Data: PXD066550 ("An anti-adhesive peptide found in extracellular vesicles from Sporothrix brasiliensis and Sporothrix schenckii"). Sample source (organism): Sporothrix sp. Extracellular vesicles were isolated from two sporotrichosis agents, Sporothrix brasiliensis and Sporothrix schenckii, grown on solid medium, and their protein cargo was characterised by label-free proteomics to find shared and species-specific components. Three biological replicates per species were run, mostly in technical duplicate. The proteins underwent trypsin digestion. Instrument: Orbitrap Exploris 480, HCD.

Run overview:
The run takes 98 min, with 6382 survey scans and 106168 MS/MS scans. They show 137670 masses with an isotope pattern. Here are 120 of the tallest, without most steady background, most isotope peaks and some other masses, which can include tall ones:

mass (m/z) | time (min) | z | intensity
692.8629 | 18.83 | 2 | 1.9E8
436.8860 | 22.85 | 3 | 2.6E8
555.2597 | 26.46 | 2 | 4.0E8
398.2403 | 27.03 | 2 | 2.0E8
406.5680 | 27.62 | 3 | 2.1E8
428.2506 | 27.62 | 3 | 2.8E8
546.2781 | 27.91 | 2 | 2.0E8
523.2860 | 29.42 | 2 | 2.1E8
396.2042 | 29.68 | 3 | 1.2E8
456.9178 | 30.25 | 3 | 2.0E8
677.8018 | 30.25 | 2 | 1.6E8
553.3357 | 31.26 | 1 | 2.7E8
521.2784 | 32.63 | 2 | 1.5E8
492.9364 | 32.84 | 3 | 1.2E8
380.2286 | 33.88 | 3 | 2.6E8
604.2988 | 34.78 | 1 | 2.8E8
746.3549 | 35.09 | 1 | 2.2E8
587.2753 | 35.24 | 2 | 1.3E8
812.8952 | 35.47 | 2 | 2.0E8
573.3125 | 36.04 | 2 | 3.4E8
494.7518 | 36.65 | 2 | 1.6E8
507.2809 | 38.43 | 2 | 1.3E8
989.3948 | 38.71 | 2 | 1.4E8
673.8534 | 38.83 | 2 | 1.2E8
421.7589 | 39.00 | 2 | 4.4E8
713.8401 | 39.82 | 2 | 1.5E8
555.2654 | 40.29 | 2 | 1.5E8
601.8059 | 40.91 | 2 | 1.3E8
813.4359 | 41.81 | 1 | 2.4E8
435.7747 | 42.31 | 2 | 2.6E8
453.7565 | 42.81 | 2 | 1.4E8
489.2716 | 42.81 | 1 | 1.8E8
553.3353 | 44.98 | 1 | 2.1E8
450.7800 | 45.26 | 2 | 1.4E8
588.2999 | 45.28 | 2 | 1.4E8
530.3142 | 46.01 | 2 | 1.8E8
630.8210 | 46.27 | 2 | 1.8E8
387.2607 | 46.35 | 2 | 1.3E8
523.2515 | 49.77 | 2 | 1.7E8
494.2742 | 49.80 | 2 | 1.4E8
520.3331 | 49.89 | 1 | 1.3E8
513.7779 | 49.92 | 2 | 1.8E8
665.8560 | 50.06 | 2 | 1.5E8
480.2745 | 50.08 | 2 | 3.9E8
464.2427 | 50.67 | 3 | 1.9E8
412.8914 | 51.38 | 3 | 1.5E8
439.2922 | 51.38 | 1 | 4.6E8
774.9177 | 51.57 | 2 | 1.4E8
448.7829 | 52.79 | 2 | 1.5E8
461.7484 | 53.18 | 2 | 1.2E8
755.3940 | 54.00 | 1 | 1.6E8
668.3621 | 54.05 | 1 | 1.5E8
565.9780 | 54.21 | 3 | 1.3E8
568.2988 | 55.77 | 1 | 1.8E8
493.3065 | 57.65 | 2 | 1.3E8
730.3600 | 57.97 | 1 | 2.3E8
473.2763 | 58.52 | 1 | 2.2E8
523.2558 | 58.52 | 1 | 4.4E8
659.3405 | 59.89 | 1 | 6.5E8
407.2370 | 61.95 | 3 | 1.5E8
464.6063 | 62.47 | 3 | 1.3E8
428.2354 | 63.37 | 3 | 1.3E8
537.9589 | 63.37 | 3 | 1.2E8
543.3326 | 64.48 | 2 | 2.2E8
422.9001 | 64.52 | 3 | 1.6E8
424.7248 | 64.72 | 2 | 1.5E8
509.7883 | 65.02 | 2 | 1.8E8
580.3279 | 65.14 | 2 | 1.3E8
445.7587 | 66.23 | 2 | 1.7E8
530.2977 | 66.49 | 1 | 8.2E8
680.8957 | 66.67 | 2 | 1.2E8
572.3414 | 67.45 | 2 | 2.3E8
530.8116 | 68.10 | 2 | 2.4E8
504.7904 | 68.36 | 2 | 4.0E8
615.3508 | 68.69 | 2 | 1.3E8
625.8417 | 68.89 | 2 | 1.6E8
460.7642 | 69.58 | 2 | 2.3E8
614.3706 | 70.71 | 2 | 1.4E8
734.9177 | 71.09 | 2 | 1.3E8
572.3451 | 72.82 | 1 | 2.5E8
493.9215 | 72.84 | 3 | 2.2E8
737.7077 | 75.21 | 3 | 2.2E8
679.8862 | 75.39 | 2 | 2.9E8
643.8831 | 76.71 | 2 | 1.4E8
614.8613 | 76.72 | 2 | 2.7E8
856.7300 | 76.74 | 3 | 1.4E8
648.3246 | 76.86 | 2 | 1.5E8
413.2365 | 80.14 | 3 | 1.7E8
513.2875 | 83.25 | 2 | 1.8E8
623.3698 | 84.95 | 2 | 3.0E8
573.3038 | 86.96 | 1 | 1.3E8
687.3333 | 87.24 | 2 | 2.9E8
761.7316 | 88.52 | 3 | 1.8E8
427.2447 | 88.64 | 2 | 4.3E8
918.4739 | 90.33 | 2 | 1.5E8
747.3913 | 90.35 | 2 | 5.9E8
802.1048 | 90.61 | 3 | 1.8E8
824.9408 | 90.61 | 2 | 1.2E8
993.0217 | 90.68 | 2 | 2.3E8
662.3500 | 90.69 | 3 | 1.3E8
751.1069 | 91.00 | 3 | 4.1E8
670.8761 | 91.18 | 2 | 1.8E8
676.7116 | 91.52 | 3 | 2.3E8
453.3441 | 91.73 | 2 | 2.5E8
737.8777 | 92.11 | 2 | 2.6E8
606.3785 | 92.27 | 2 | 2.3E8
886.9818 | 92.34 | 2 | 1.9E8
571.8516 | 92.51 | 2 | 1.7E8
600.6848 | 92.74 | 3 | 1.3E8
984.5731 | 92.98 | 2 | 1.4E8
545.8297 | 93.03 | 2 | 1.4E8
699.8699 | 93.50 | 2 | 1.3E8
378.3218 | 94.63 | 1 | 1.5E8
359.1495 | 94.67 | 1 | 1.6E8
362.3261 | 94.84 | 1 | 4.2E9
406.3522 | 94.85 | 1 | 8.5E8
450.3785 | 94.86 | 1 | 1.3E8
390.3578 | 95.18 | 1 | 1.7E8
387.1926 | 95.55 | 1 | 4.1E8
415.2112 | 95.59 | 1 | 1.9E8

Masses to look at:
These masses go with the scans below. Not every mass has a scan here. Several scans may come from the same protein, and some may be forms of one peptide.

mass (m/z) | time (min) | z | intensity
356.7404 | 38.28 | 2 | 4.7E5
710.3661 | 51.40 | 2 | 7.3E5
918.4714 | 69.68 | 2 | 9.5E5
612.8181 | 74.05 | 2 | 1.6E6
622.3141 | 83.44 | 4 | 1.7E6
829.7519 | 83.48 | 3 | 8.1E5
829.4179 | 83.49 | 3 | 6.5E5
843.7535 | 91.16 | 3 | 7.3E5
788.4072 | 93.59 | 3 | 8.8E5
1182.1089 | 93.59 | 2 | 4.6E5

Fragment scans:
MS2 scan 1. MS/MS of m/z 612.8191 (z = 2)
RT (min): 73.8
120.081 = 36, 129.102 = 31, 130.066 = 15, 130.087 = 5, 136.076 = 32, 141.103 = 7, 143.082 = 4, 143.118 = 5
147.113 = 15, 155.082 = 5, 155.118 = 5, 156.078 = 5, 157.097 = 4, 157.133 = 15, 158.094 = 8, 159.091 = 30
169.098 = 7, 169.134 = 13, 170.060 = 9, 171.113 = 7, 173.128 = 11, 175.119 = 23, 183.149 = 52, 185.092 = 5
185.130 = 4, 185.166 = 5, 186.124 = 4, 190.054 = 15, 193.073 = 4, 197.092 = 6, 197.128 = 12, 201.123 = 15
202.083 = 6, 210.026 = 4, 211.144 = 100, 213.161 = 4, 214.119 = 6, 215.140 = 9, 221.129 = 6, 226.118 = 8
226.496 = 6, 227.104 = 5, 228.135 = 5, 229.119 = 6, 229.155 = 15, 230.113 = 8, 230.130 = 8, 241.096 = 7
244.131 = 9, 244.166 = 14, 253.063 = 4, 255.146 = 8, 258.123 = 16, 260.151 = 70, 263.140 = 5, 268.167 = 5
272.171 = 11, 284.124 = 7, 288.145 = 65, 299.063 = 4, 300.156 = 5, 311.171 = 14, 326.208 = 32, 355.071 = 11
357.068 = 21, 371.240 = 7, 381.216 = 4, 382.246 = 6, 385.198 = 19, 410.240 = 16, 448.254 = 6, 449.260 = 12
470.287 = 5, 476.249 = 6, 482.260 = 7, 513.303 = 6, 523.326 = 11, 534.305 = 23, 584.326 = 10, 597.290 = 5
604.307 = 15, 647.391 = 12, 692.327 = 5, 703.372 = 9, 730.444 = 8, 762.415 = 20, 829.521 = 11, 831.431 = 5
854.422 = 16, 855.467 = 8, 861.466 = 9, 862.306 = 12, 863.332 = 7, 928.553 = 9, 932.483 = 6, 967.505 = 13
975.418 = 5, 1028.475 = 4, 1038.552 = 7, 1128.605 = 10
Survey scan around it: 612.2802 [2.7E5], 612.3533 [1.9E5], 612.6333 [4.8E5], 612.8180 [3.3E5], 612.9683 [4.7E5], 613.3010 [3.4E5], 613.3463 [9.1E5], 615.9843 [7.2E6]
Plausible peptides:
#1 WAIGTVDTSFK 0.90
Source protein: Glycosyltransferase 2-like domain-containing protein (SEPCBS57363_002836, A0ABP0DI25, Sporothrix epigloea)
Assignments:
| m/z | ion |
|---|---|
| 120.081 | F immonium |
| 129.102 | y1-H2O |
| 130.087 | y1-NH3 |
| 147.113 | y1 |
| 159.091 | W immonium |
| 230.130 | a2 |
| 258.123 | b2 |
| 381.216 | y3 |
| 482.260 | y4 |
| 597.290 | y5 |
| 604.307 | precursor-NH3 2+ |
| 854.422 | y8 |
| 967.505 | y9 |
| 1038.552 | y10 |

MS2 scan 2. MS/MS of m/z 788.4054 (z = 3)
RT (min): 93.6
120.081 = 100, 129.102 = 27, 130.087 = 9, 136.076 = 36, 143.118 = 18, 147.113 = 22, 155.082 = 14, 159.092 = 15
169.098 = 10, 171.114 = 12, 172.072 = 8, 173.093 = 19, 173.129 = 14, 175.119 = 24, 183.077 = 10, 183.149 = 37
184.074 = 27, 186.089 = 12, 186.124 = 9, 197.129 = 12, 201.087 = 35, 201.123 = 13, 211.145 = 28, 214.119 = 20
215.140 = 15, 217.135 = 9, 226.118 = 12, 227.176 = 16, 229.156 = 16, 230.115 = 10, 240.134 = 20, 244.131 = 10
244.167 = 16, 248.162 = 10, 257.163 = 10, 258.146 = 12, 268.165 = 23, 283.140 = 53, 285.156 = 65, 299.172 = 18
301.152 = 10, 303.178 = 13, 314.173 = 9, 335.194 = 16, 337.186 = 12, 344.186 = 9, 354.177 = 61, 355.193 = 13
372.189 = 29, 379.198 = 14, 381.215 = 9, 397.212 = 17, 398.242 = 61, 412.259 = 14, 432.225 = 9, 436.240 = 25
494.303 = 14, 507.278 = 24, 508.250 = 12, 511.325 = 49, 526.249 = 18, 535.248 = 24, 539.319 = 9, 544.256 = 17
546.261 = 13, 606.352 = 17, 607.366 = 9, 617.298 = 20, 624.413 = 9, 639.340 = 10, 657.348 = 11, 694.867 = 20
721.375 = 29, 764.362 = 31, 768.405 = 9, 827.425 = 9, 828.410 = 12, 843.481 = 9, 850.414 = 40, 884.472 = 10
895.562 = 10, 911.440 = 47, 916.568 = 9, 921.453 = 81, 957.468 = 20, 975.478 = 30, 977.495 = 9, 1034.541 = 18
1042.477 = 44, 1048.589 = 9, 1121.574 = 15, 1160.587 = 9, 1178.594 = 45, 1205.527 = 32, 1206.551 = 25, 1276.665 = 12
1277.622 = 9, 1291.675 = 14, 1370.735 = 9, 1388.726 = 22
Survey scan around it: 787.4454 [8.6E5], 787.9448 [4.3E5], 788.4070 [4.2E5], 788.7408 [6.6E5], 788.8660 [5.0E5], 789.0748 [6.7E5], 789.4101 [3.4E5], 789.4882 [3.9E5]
Plausible peptides:
#1 EALTEIGNFPLGSLAEDVATSTK 0.99
Source protein: Glycosyltransferase 2-like domain-containing protein (SEPCBS57363_002836, A0ABP0DI25, Sporothrix epigloea)
Assignments:
| m/z | ion |
|---|---|
| 120.081 | F immonium |
| 129.102 | y1-H2O |
| 130.087 | y1-NH3 |
| 147.113 | y1 |
| 159.092 | y3-H2O 2+ |
| 173.093 | a2 |
| 183.077 | b2-H2O |
| 201.087 | b2 |
| 240.134 | int LGS-H2O |
| 248.162 | y2 |
| 258.146 | int LGS |
| 268.165 | int PLG |
| 285.156 | int IGN |
| 314.173 | b3 |
| 335.194 | y3 |
| 397.212 | b4-H2O |
| 432.225 | int IGNF |
| 436.240 | y4 |
| 507.278 | y5 |
| 526.249 | b5-H2O |
| 539.319 | int PLGSLA |
| 544.256 | b5 |
| 606.352 | y6 |
| 639.340 | b6-H2O |
| 657.348 | b6 |
| 694.867 | y14 2+ |
| 721.375 | y7 |
| 768.405 | y15 2+ |
| 828.410 | b8 |
| 850.414 | y8 |
| 921.453 | y9 |
| 957.468 | b9-H2O |
| 975.478 | b9 |
| 1034.541 | y10 |
| 1121.574 | y11 |
| 1160.587 | y12-H2O |
| 1178.594 | y12 |
| 1291.675 | y13 |
| 1370.735 | y14-H2O |
| 1388.726 | y14 |

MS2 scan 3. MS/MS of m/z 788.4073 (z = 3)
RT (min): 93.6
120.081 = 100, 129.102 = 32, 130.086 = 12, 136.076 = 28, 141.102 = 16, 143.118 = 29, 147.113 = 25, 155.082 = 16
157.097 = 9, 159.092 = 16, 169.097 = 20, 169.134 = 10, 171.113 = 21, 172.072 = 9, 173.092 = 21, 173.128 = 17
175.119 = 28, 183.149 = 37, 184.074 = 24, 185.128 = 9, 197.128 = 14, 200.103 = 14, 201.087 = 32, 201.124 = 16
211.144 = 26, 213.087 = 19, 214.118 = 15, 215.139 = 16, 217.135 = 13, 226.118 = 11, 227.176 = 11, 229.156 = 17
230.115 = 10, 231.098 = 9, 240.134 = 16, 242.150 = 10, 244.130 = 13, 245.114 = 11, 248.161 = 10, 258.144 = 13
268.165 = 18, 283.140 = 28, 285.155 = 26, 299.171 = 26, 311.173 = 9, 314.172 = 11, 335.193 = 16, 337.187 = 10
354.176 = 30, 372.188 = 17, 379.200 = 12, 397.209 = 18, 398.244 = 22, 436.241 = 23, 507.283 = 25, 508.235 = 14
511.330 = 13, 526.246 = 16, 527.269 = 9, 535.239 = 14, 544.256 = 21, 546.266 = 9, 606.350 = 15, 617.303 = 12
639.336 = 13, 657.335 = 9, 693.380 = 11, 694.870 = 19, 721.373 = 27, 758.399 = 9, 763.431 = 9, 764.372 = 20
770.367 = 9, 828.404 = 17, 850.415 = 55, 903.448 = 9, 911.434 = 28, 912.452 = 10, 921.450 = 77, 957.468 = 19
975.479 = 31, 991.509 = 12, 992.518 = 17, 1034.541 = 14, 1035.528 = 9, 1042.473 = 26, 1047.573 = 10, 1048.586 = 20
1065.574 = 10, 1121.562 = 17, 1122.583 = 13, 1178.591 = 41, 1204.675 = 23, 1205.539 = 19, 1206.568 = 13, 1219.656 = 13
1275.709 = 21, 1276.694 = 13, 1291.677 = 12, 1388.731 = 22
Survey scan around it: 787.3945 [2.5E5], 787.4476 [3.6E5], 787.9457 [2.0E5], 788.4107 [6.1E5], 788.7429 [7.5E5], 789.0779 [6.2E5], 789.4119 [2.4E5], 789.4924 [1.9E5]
Same precursor as scan 2 and at about the same time. Shared peaks include scan 2's y8, y9, y10, y11, y12, y13, y14 and y14 2+.
Plausible peptides:
#1 EALTEIGNFPLGSLAEDVATSTK 0.99
Source protein: Glycosyltransferase 2-like domain-containing protein (SEPCBS57363_002836, A0ABP0DI25, Sporothrix epigloea)
Assignments:
| m/z | ion |
|---|---|
| 120.081 | F immonium |
| 129.102 | y1-H2O |
| 130.086 | y1-NH3 |
| 147.113 | y1 |
| 159.092 | y3-H2O 2+ |
| 173.092 | a2 |
| 201.087 | b2 |
| 240.134 | int LGS-H2O |
| 248.161 | y2 |
| 258.144 | int LGS |
| 268.165 | int PLG |
| 285.155 | int IGN |
| 314.172 | b3 |
| 335.193 | y3 |
| 397.209 | b4-H2O |
| 436.241 | y4 |
| 507.283 | y5 |
| 526.246 | b5-H2O |
| 544.256 | b5 |
| 606.350 | y6 |
| 639.336 | b6-H2O |
| 694.870 | y14 2+ |
| 721.373 | y7 |
| 828.404 | b8 |
| 850.415 | y8 |
| 903.448 | y9-H2O |
| 921.450 | y9 |
| 957.468 | b9-H2O |
| 975.479 | b9 |
| 1034.541 | y10 |
| 1121.562 | y11 |
| 1178.591 | y12 |
| 1291.677 | y13 |
| 1388.731 | y14 |

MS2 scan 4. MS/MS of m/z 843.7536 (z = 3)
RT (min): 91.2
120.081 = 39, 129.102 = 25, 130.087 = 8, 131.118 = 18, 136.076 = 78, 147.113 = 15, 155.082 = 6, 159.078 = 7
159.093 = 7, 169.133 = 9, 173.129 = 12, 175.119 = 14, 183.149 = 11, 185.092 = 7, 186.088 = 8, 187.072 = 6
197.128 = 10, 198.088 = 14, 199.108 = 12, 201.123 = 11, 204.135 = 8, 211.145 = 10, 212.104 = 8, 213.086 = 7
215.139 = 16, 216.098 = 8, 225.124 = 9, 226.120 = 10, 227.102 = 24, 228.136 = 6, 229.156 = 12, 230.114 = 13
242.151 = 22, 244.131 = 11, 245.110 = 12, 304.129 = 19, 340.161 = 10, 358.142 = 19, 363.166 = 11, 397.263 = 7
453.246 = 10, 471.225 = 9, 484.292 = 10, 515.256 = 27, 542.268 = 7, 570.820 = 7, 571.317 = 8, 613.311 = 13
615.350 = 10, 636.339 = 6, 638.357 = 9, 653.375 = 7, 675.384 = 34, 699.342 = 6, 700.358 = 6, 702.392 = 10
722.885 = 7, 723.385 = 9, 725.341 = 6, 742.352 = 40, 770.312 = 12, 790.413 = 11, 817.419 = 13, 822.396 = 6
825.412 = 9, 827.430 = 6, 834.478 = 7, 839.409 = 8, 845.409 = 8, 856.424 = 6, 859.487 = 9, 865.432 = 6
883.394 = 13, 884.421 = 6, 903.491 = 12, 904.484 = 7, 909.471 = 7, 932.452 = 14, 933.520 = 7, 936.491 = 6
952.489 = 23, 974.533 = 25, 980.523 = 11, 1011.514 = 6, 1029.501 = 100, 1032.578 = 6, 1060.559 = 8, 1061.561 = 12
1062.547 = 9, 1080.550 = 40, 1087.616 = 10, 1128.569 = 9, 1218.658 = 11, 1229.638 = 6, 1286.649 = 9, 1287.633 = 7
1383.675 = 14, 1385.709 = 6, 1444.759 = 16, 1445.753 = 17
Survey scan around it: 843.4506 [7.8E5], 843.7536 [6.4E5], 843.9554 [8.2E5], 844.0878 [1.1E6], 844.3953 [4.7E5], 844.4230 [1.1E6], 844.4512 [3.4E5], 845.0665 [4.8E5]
Plausible peptides:
#1 (carb)-TAFIHEPLQYGTVPDDFASHLK 0.85
Source protein: a variant or close relative of Glycosyltransferase 2-like domain-containing protein (SEPCBS57363_002836, A0ABP0DI25, Sporothrix epigloea)
Assignments:
| m/z | ion |
|---|---|
| 120.081 | F immonium |
| 129.102 | y1-H2O |
| 130.087 | y1-NH3 |
| 136.076 | Y immonium |
| 147.113 | y1 |
| 159.078 | int GT |
| 169.133 | int VP-CO |
| 173.129 | int TV-CO |
| 183.149 | int PL-CO |
| 185.092 | int PD-CO |
| 197.128 | int VP |
| 198.088 | b2-H2O |
| 199.108 | int EP-CO |
| 201.123 | int TV |
| 211.145 | int PL |
| 213.086 | int PD |
| 216.098 | b2 |
| 227.102 | int EP |
| 242.151 | int LQ |
| 363.166 | b3 |
| 397.263 | y3 |
| 484.292 | y4 |
| 515.256 | y9 2+ |
| 613.311 | b5 |
| 702.392 | y6 |
| 742.352 | b6 |
| 817.419 | y7 |
| 839.409 | b7 |
| 932.452 | y8 |
| 952.489 | b8 |
| 1029.501 | y9 |
| 1062.547 | b9-H2O |
| 1080.550 | b9 |
| 1128.569 | y10 |
| 1286.649 | y12 |
| 1383.675 | b12-H2O |

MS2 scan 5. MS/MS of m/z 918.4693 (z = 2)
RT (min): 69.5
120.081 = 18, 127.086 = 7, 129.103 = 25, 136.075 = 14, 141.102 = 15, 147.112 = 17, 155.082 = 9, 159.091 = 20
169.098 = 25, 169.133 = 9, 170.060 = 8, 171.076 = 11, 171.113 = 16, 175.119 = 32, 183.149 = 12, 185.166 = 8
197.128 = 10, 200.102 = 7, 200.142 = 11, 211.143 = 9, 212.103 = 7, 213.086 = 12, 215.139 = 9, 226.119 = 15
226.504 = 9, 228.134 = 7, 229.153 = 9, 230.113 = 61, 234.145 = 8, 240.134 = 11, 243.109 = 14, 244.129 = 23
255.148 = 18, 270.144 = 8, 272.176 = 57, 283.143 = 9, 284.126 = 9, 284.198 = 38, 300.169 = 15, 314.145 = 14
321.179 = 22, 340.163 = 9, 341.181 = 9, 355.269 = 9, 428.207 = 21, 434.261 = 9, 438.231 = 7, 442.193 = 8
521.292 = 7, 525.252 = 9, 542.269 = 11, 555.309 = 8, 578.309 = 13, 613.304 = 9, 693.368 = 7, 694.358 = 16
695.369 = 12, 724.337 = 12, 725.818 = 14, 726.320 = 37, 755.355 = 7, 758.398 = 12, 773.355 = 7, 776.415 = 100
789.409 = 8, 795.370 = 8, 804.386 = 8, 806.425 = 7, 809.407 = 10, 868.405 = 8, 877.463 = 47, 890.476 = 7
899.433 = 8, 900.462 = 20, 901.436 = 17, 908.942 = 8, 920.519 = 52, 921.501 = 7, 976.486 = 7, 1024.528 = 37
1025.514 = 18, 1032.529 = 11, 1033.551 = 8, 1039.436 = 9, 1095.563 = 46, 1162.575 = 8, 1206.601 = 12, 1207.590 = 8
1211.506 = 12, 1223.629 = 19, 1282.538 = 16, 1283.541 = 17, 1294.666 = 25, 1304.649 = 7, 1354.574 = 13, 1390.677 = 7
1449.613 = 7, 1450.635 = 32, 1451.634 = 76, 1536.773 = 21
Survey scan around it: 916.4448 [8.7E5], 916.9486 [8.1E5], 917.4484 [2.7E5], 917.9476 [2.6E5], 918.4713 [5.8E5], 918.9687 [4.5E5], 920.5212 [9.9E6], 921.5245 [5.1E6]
Plausible peptides:
#1 WLGGQAQAFTPTGSISSK 0.99
Source protein: Glycosyltransferase 2-like domain-containing protein (SEPCBS57363_002836, A0ABP0DI25, Sporothrix epigloea)
Assignments:
| m/z | ion |
|---|---|
| 120.081 | F immonium |
| 129.103 | y1-H2O |
| 147.112 | y1 |
| 159.091 | W immonium |
| 228.134 | int LGG |
| 234.145 | y2 |
| 243.109 | int GGQ |
| 272.176 | a2 |
| 300.169 | b2 |
| 314.145 | int GGQA |
| 321.179 | y3 |
| 434.261 | y4 |
| 521.292 | y5 |
| 525.252 | b5-NH3 |
| 542.269 | b5 |
| 578.309 | y6 |
| 613.304 | b6 |
| 724.337 | b7-NH3 |
| 758.398 | y8-H2O |
| 776.415 | y8 |
| 795.370 | b8-NH3 |
| 877.463 | y9 |
| 1024.528 | y10 |
| 1095.563 | y11 |
| 1206.601 | y12-NH3 |
| 1223.629 | y12 |
| 1294.666 | y13 |
| 1536.773 | y16 |

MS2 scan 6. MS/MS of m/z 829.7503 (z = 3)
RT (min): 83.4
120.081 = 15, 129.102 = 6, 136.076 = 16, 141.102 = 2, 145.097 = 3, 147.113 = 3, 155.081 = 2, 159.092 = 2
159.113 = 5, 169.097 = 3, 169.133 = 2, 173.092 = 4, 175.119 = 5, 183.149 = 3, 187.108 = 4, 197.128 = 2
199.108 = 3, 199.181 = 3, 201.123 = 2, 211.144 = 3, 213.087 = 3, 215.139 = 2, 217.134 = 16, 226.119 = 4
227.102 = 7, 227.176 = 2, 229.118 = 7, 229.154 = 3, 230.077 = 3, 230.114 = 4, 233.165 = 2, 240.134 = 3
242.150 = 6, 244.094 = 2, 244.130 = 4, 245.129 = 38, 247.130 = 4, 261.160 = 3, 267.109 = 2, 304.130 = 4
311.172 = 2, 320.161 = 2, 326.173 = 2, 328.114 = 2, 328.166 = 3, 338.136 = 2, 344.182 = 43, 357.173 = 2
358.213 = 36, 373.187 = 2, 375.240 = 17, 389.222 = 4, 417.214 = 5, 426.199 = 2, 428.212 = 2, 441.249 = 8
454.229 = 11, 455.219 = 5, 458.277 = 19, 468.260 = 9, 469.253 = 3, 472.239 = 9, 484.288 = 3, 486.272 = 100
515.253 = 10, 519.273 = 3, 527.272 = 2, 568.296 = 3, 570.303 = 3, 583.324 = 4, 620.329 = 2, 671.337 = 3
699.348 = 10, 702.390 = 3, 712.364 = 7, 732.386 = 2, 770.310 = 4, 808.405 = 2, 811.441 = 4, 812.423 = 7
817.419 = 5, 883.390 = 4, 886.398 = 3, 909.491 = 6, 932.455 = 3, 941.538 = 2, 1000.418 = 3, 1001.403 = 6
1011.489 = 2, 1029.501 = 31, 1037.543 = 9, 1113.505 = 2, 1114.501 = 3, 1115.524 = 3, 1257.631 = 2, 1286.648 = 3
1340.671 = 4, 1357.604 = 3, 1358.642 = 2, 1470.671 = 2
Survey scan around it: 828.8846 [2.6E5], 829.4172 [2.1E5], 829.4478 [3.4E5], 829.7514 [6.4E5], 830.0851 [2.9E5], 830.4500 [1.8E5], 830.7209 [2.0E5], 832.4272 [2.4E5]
Plausible peptides:
#1 TAFIHEPLQYGTVPDDFASHLK via the M+1 peak 0.99
Source protein: a variant or close relative of Glycosyltransferase 2-like domain-containing protein (SEPCBS57363_002836, A0ABP0DI25, Sporothrix epigloea)
Assignments:
| m/z | ion |
|---|---|
| 120.081 | F immonium |
| 129.102 | y1-H2O |
| 136.076 | Y immonium |
| 145.097 | a2 |
| 147.113 | y1 |
| 155.081 | b2-H2O |
| 173.092 | b2 |
| 320.161 | b3 |
| 328.114 | int PDD |
| 469.253 | int AFIH |
| 484.288 | y4 |
| 515.253 | y9 2+ |
| 519.273 | b9 2+ |
| 570.303 | b5 |
| 699.348 | b6 |
| 702.390 | y6 |
| 817.419 | y7 |
| 909.491 | b8 |
| 932.455 | y8 |
| 1011.489 | y9-H2O |
| 1029.501 | y9 |
| 1037.543 | b9 |
| 1257.631 | b11 |
| 1286.648 | y12 |
| 1340.671 | b12-H2O |

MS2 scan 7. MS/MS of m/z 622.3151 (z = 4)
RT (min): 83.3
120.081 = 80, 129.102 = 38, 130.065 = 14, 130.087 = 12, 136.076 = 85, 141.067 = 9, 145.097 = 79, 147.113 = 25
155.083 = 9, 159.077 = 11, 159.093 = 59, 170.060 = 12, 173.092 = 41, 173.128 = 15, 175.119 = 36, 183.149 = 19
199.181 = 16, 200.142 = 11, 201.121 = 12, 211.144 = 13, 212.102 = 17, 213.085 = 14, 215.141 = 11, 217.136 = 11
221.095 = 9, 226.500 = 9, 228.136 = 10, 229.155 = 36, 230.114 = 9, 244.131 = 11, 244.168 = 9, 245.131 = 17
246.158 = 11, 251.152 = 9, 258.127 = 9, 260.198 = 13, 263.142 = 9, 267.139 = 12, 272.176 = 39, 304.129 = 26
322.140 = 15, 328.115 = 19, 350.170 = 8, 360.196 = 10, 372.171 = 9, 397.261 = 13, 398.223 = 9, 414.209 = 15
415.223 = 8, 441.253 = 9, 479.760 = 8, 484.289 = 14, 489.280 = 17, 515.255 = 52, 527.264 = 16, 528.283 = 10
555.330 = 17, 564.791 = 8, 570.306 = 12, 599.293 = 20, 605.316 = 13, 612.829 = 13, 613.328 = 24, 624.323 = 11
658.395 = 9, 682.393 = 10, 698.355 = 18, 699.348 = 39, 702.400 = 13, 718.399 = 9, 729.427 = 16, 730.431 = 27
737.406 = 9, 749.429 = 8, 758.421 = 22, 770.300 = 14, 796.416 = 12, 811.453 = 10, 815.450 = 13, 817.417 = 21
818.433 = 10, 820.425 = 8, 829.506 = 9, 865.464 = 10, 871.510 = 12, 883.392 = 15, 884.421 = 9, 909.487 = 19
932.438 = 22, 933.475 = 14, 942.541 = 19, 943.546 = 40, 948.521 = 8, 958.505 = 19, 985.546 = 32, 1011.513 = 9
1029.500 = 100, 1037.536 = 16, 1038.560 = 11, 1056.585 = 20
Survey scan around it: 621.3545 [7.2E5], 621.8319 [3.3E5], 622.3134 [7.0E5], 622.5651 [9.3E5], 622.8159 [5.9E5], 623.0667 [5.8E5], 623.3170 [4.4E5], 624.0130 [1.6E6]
Relative to scan 4, this peptide measures about 43.01 Da lighter. Recurring here: scan 4's y1, y3, y4, y6, y7, y8, y9 and y9 2+. Moved by the same mass: that scan's b2 to 173.092, b5 to 570.306, b6 to 699.348, b8 to 909.487, b9 to 1037.536.
Plausible peptides:
#1 TAFIHEPLQYGTVPDDFASHLK 0.99
Source protein: a variant or close relative of Glycosyltransferase 2-like domain-containing protein (SEPCBS57363_002836, A0ABP0DI25, Sporothrix epigloea)
Assignments:
| m/z | ion |
|---|---|
| 120.081 | F immonium |
| 129.102 | y1-H2O |
| 130.087 | y1-NH3 |
| 136.076 | Y immonium |
| 145.097 | a2 |
| 147.113 | y1 |
| 155.083 | b2-H2O |
| 173.092 | b2 |
| 260.198 | y2 |
| 304.129 | int YGT-H2O |
| 322.140 | int YGT |
| 328.115 | int PDD |
| 350.170 | b6 2+ |
| 397.261 | y3 |
| 398.223 | int FIH |
| 484.289 | y4 |
| 515.255 | y9 2+ |
| 527.264 | int FIHE |
| 555.330 | y5 |
| 564.791 | y10 2+ |
| 570.306 | b5 |
| 699.348 | b6 |
| 702.400 | y6 |
| 817.417 | y7 |
| 884.421 | b16-NH3 2+ |
| 909.487 | b8 |
| 932.438 | y8 |
| 1029.500 | y9 |
| 1037.536 | b9 |

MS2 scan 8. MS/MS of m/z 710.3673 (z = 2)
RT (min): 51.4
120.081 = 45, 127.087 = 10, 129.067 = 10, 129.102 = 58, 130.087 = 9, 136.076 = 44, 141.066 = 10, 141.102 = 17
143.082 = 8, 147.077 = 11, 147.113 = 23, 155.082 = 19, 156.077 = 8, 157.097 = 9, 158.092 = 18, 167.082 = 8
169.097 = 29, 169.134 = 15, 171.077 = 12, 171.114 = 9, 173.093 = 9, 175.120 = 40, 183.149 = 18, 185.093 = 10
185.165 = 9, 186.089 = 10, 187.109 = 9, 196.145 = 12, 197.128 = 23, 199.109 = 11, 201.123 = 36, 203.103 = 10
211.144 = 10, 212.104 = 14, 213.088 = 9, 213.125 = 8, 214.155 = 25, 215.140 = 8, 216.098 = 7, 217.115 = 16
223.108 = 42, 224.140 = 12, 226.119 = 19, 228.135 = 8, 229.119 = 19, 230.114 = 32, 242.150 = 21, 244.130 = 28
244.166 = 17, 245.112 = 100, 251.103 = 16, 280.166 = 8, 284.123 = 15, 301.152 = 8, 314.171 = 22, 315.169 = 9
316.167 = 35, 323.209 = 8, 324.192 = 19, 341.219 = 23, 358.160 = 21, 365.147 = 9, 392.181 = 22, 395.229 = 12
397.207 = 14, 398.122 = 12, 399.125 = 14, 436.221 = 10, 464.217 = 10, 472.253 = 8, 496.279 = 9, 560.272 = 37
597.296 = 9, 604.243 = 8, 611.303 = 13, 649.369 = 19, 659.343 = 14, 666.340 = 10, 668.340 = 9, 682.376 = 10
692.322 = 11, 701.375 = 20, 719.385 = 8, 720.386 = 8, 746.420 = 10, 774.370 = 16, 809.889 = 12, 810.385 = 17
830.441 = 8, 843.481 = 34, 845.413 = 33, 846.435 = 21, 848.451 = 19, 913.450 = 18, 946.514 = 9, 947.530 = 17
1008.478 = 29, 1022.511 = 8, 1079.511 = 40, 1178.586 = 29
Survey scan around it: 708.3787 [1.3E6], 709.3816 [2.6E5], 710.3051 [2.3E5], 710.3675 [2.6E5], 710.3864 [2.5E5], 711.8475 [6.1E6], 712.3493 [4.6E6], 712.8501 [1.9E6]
Plausible peptides:
#1 QLVAYADENQLR 0.99
Source protein: Glycosyltransferase 2-like domain-containing protein (SEPCBS57363_002836, A0ABP0DI25, Sporothrix epigloea)
Assignments:
| m/z | ion |
|---|---|
| 136.076 | Y immonium |
| 158.092 | y1-NH3 |
| 175.120 | y1 |
| 214.155 | a2 |
| 224.140 | b2-H2O |
| 242.150 | b2 |
| 323.209 | b3-H2O |
| 324.192 | b3-NH3 |
| 341.219 | b3 |
| 395.229 | b4-NH3 |
| 659.343 | y5 |
| 774.370 | y6 |
| 845.413 | y7 |
| 1008.478 | y8 |
| 1079.511 | y9 |
| 1178.586 | y10 |

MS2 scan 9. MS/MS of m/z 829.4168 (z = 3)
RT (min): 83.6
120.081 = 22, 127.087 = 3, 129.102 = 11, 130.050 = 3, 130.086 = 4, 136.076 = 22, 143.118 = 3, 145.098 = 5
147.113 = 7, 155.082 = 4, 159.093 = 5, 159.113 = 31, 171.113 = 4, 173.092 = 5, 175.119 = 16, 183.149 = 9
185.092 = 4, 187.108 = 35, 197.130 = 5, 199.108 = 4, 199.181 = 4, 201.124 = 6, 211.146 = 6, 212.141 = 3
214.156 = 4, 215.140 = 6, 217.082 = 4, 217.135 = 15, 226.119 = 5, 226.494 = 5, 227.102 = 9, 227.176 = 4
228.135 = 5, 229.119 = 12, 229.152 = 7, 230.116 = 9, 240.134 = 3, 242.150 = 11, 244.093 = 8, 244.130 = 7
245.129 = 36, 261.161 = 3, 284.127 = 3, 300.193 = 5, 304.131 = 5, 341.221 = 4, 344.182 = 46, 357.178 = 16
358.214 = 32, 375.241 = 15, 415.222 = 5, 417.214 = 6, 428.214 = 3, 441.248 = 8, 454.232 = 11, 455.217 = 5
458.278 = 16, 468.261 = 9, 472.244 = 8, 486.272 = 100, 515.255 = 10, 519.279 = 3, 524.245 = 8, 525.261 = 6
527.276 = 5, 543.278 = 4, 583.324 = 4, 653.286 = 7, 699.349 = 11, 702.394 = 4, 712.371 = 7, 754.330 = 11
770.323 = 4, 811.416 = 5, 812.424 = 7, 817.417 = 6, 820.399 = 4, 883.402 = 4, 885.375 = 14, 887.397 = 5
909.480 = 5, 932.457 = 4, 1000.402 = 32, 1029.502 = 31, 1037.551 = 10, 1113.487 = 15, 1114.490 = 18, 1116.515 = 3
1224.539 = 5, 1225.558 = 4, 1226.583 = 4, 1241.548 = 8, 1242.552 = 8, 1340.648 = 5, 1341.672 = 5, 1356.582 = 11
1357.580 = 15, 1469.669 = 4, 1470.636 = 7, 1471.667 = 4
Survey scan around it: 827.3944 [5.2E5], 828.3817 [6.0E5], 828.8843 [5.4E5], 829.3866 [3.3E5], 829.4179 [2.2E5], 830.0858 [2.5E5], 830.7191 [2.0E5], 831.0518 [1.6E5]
Same neutral mass as scan 7, in a different charge state and at about the same time. Shared peaks include that scan's b8, b9, y1, y6, y7, y8, y9 and y9 2+.
Plausible peptides:
#1 TAFIHEPLQYGTVPDDFASHLK 0.90
Source protein: a variant or close relative of Glycosyltransferase 2-like domain-containing protein (SEPCBS57363_002836, A0ABP0DI25, Sporothrix epigloea)
Assignments:
| m/z | ion |
|---|---|
| 120.081 | F immonium |
| 129.102 | y1-H2O |
| 130.086 | y1-NH3 |
| 136.076 | Y immonium |
| 145.098 | a2 |
| 147.113 | y1 |
| 155.082 | b2-H2O |
| 173.092 | b2 |
| 515.255 | y9 2+ |
| 519.279 | b9 2+ |
| 699.349 | b6 |
| 702.394 | y6 |
| 817.417 | y7 |
| 909.480 | b8 |
| 932.457 | y8 |
| 1029.502 | y9 |
| 1037.551 | b9 |

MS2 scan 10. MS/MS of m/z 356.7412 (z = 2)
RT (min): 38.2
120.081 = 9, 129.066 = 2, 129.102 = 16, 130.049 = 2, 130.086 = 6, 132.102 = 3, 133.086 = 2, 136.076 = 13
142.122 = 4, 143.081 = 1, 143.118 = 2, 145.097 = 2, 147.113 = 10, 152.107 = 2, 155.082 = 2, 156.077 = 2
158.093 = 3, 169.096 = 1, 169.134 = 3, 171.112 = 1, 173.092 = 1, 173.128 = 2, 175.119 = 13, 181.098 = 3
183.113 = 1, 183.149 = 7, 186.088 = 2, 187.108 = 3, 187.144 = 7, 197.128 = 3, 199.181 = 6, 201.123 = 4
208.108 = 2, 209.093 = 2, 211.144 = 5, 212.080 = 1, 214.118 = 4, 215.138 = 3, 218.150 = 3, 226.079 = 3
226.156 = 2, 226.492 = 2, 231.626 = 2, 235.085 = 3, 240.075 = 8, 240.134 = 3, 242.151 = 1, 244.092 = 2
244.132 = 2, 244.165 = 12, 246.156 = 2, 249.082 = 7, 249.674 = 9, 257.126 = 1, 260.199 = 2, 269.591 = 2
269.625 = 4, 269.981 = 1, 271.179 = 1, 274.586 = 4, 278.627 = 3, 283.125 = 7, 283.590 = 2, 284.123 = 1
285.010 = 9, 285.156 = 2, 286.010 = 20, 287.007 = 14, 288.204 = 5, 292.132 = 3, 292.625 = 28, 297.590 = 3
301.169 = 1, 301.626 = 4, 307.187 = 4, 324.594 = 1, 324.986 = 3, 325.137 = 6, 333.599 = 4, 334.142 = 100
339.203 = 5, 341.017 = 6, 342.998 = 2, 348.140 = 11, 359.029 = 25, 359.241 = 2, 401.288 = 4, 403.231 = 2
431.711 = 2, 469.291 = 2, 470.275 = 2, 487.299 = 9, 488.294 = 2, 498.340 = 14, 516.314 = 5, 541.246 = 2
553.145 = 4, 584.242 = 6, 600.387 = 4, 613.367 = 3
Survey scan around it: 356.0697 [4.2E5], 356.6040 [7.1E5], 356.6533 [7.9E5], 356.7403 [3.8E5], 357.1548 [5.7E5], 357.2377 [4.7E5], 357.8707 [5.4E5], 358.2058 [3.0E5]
Plausible peptides: not identified

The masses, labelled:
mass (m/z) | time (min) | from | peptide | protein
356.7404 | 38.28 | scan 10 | unknown | -
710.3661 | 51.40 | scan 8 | QLVAYADENQLR | Glycosyltransferase 2-like domain-containing protein (A0ABP0DI25)
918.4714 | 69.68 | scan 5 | WLGGQAQAFTPTGSISSK | Glycosyltransferase 2-like domain-containing protein (A0ABP0DI25)
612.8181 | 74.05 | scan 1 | WAIGTVDTSFK | Glycosyltransferase 2-like domain-containing protein (A0ABP0DI25)
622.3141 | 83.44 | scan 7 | TAFIHEPLQYGTVPDDFASHLK | a variant or close relative of Glycosyltransferase 2-like domain-containing protein (A0ABP0DI25)
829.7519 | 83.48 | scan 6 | TAFIHEPLQYGTVPDDFASHLK via the M+1 peak | a variant or close relative of Glycosyltransferase 2-like domain-containing protein (A0ABP0DI25)
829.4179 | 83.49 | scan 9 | TAFIHEPLQYGTVPDDFASHLK | a variant or close relative of Glycosyltransferase 2-like domain-containing protein (A0ABP0DI25)
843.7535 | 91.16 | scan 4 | (carb)-TAFIHEPLQYGTVPDDFASHLK | a variant or close relative of Glycosyltransferase 2-like domain-containing protein (A0ABP0DI25)
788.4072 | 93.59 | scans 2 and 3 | EALTEIGNFPLGSLAEDVATSTK | Glycosyltransferase 2-like domain-containing protein (A0ABP0DI25)
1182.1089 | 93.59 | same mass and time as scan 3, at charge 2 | EALTEIGNFPLGSLAEDVATSTK | Glycosyltransferase 2-like domain-containing protein (A0ABP0DI25)

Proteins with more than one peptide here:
- Scans 1, 2, 3, 4, 5, 6, 7, 8 and 9: 5 peptides of Glycosyltransferase 2-like domain-containing protein (SEPCBS57363_002836, A0ABP0DI25, Sporothrix epigloea) or of its close relatives.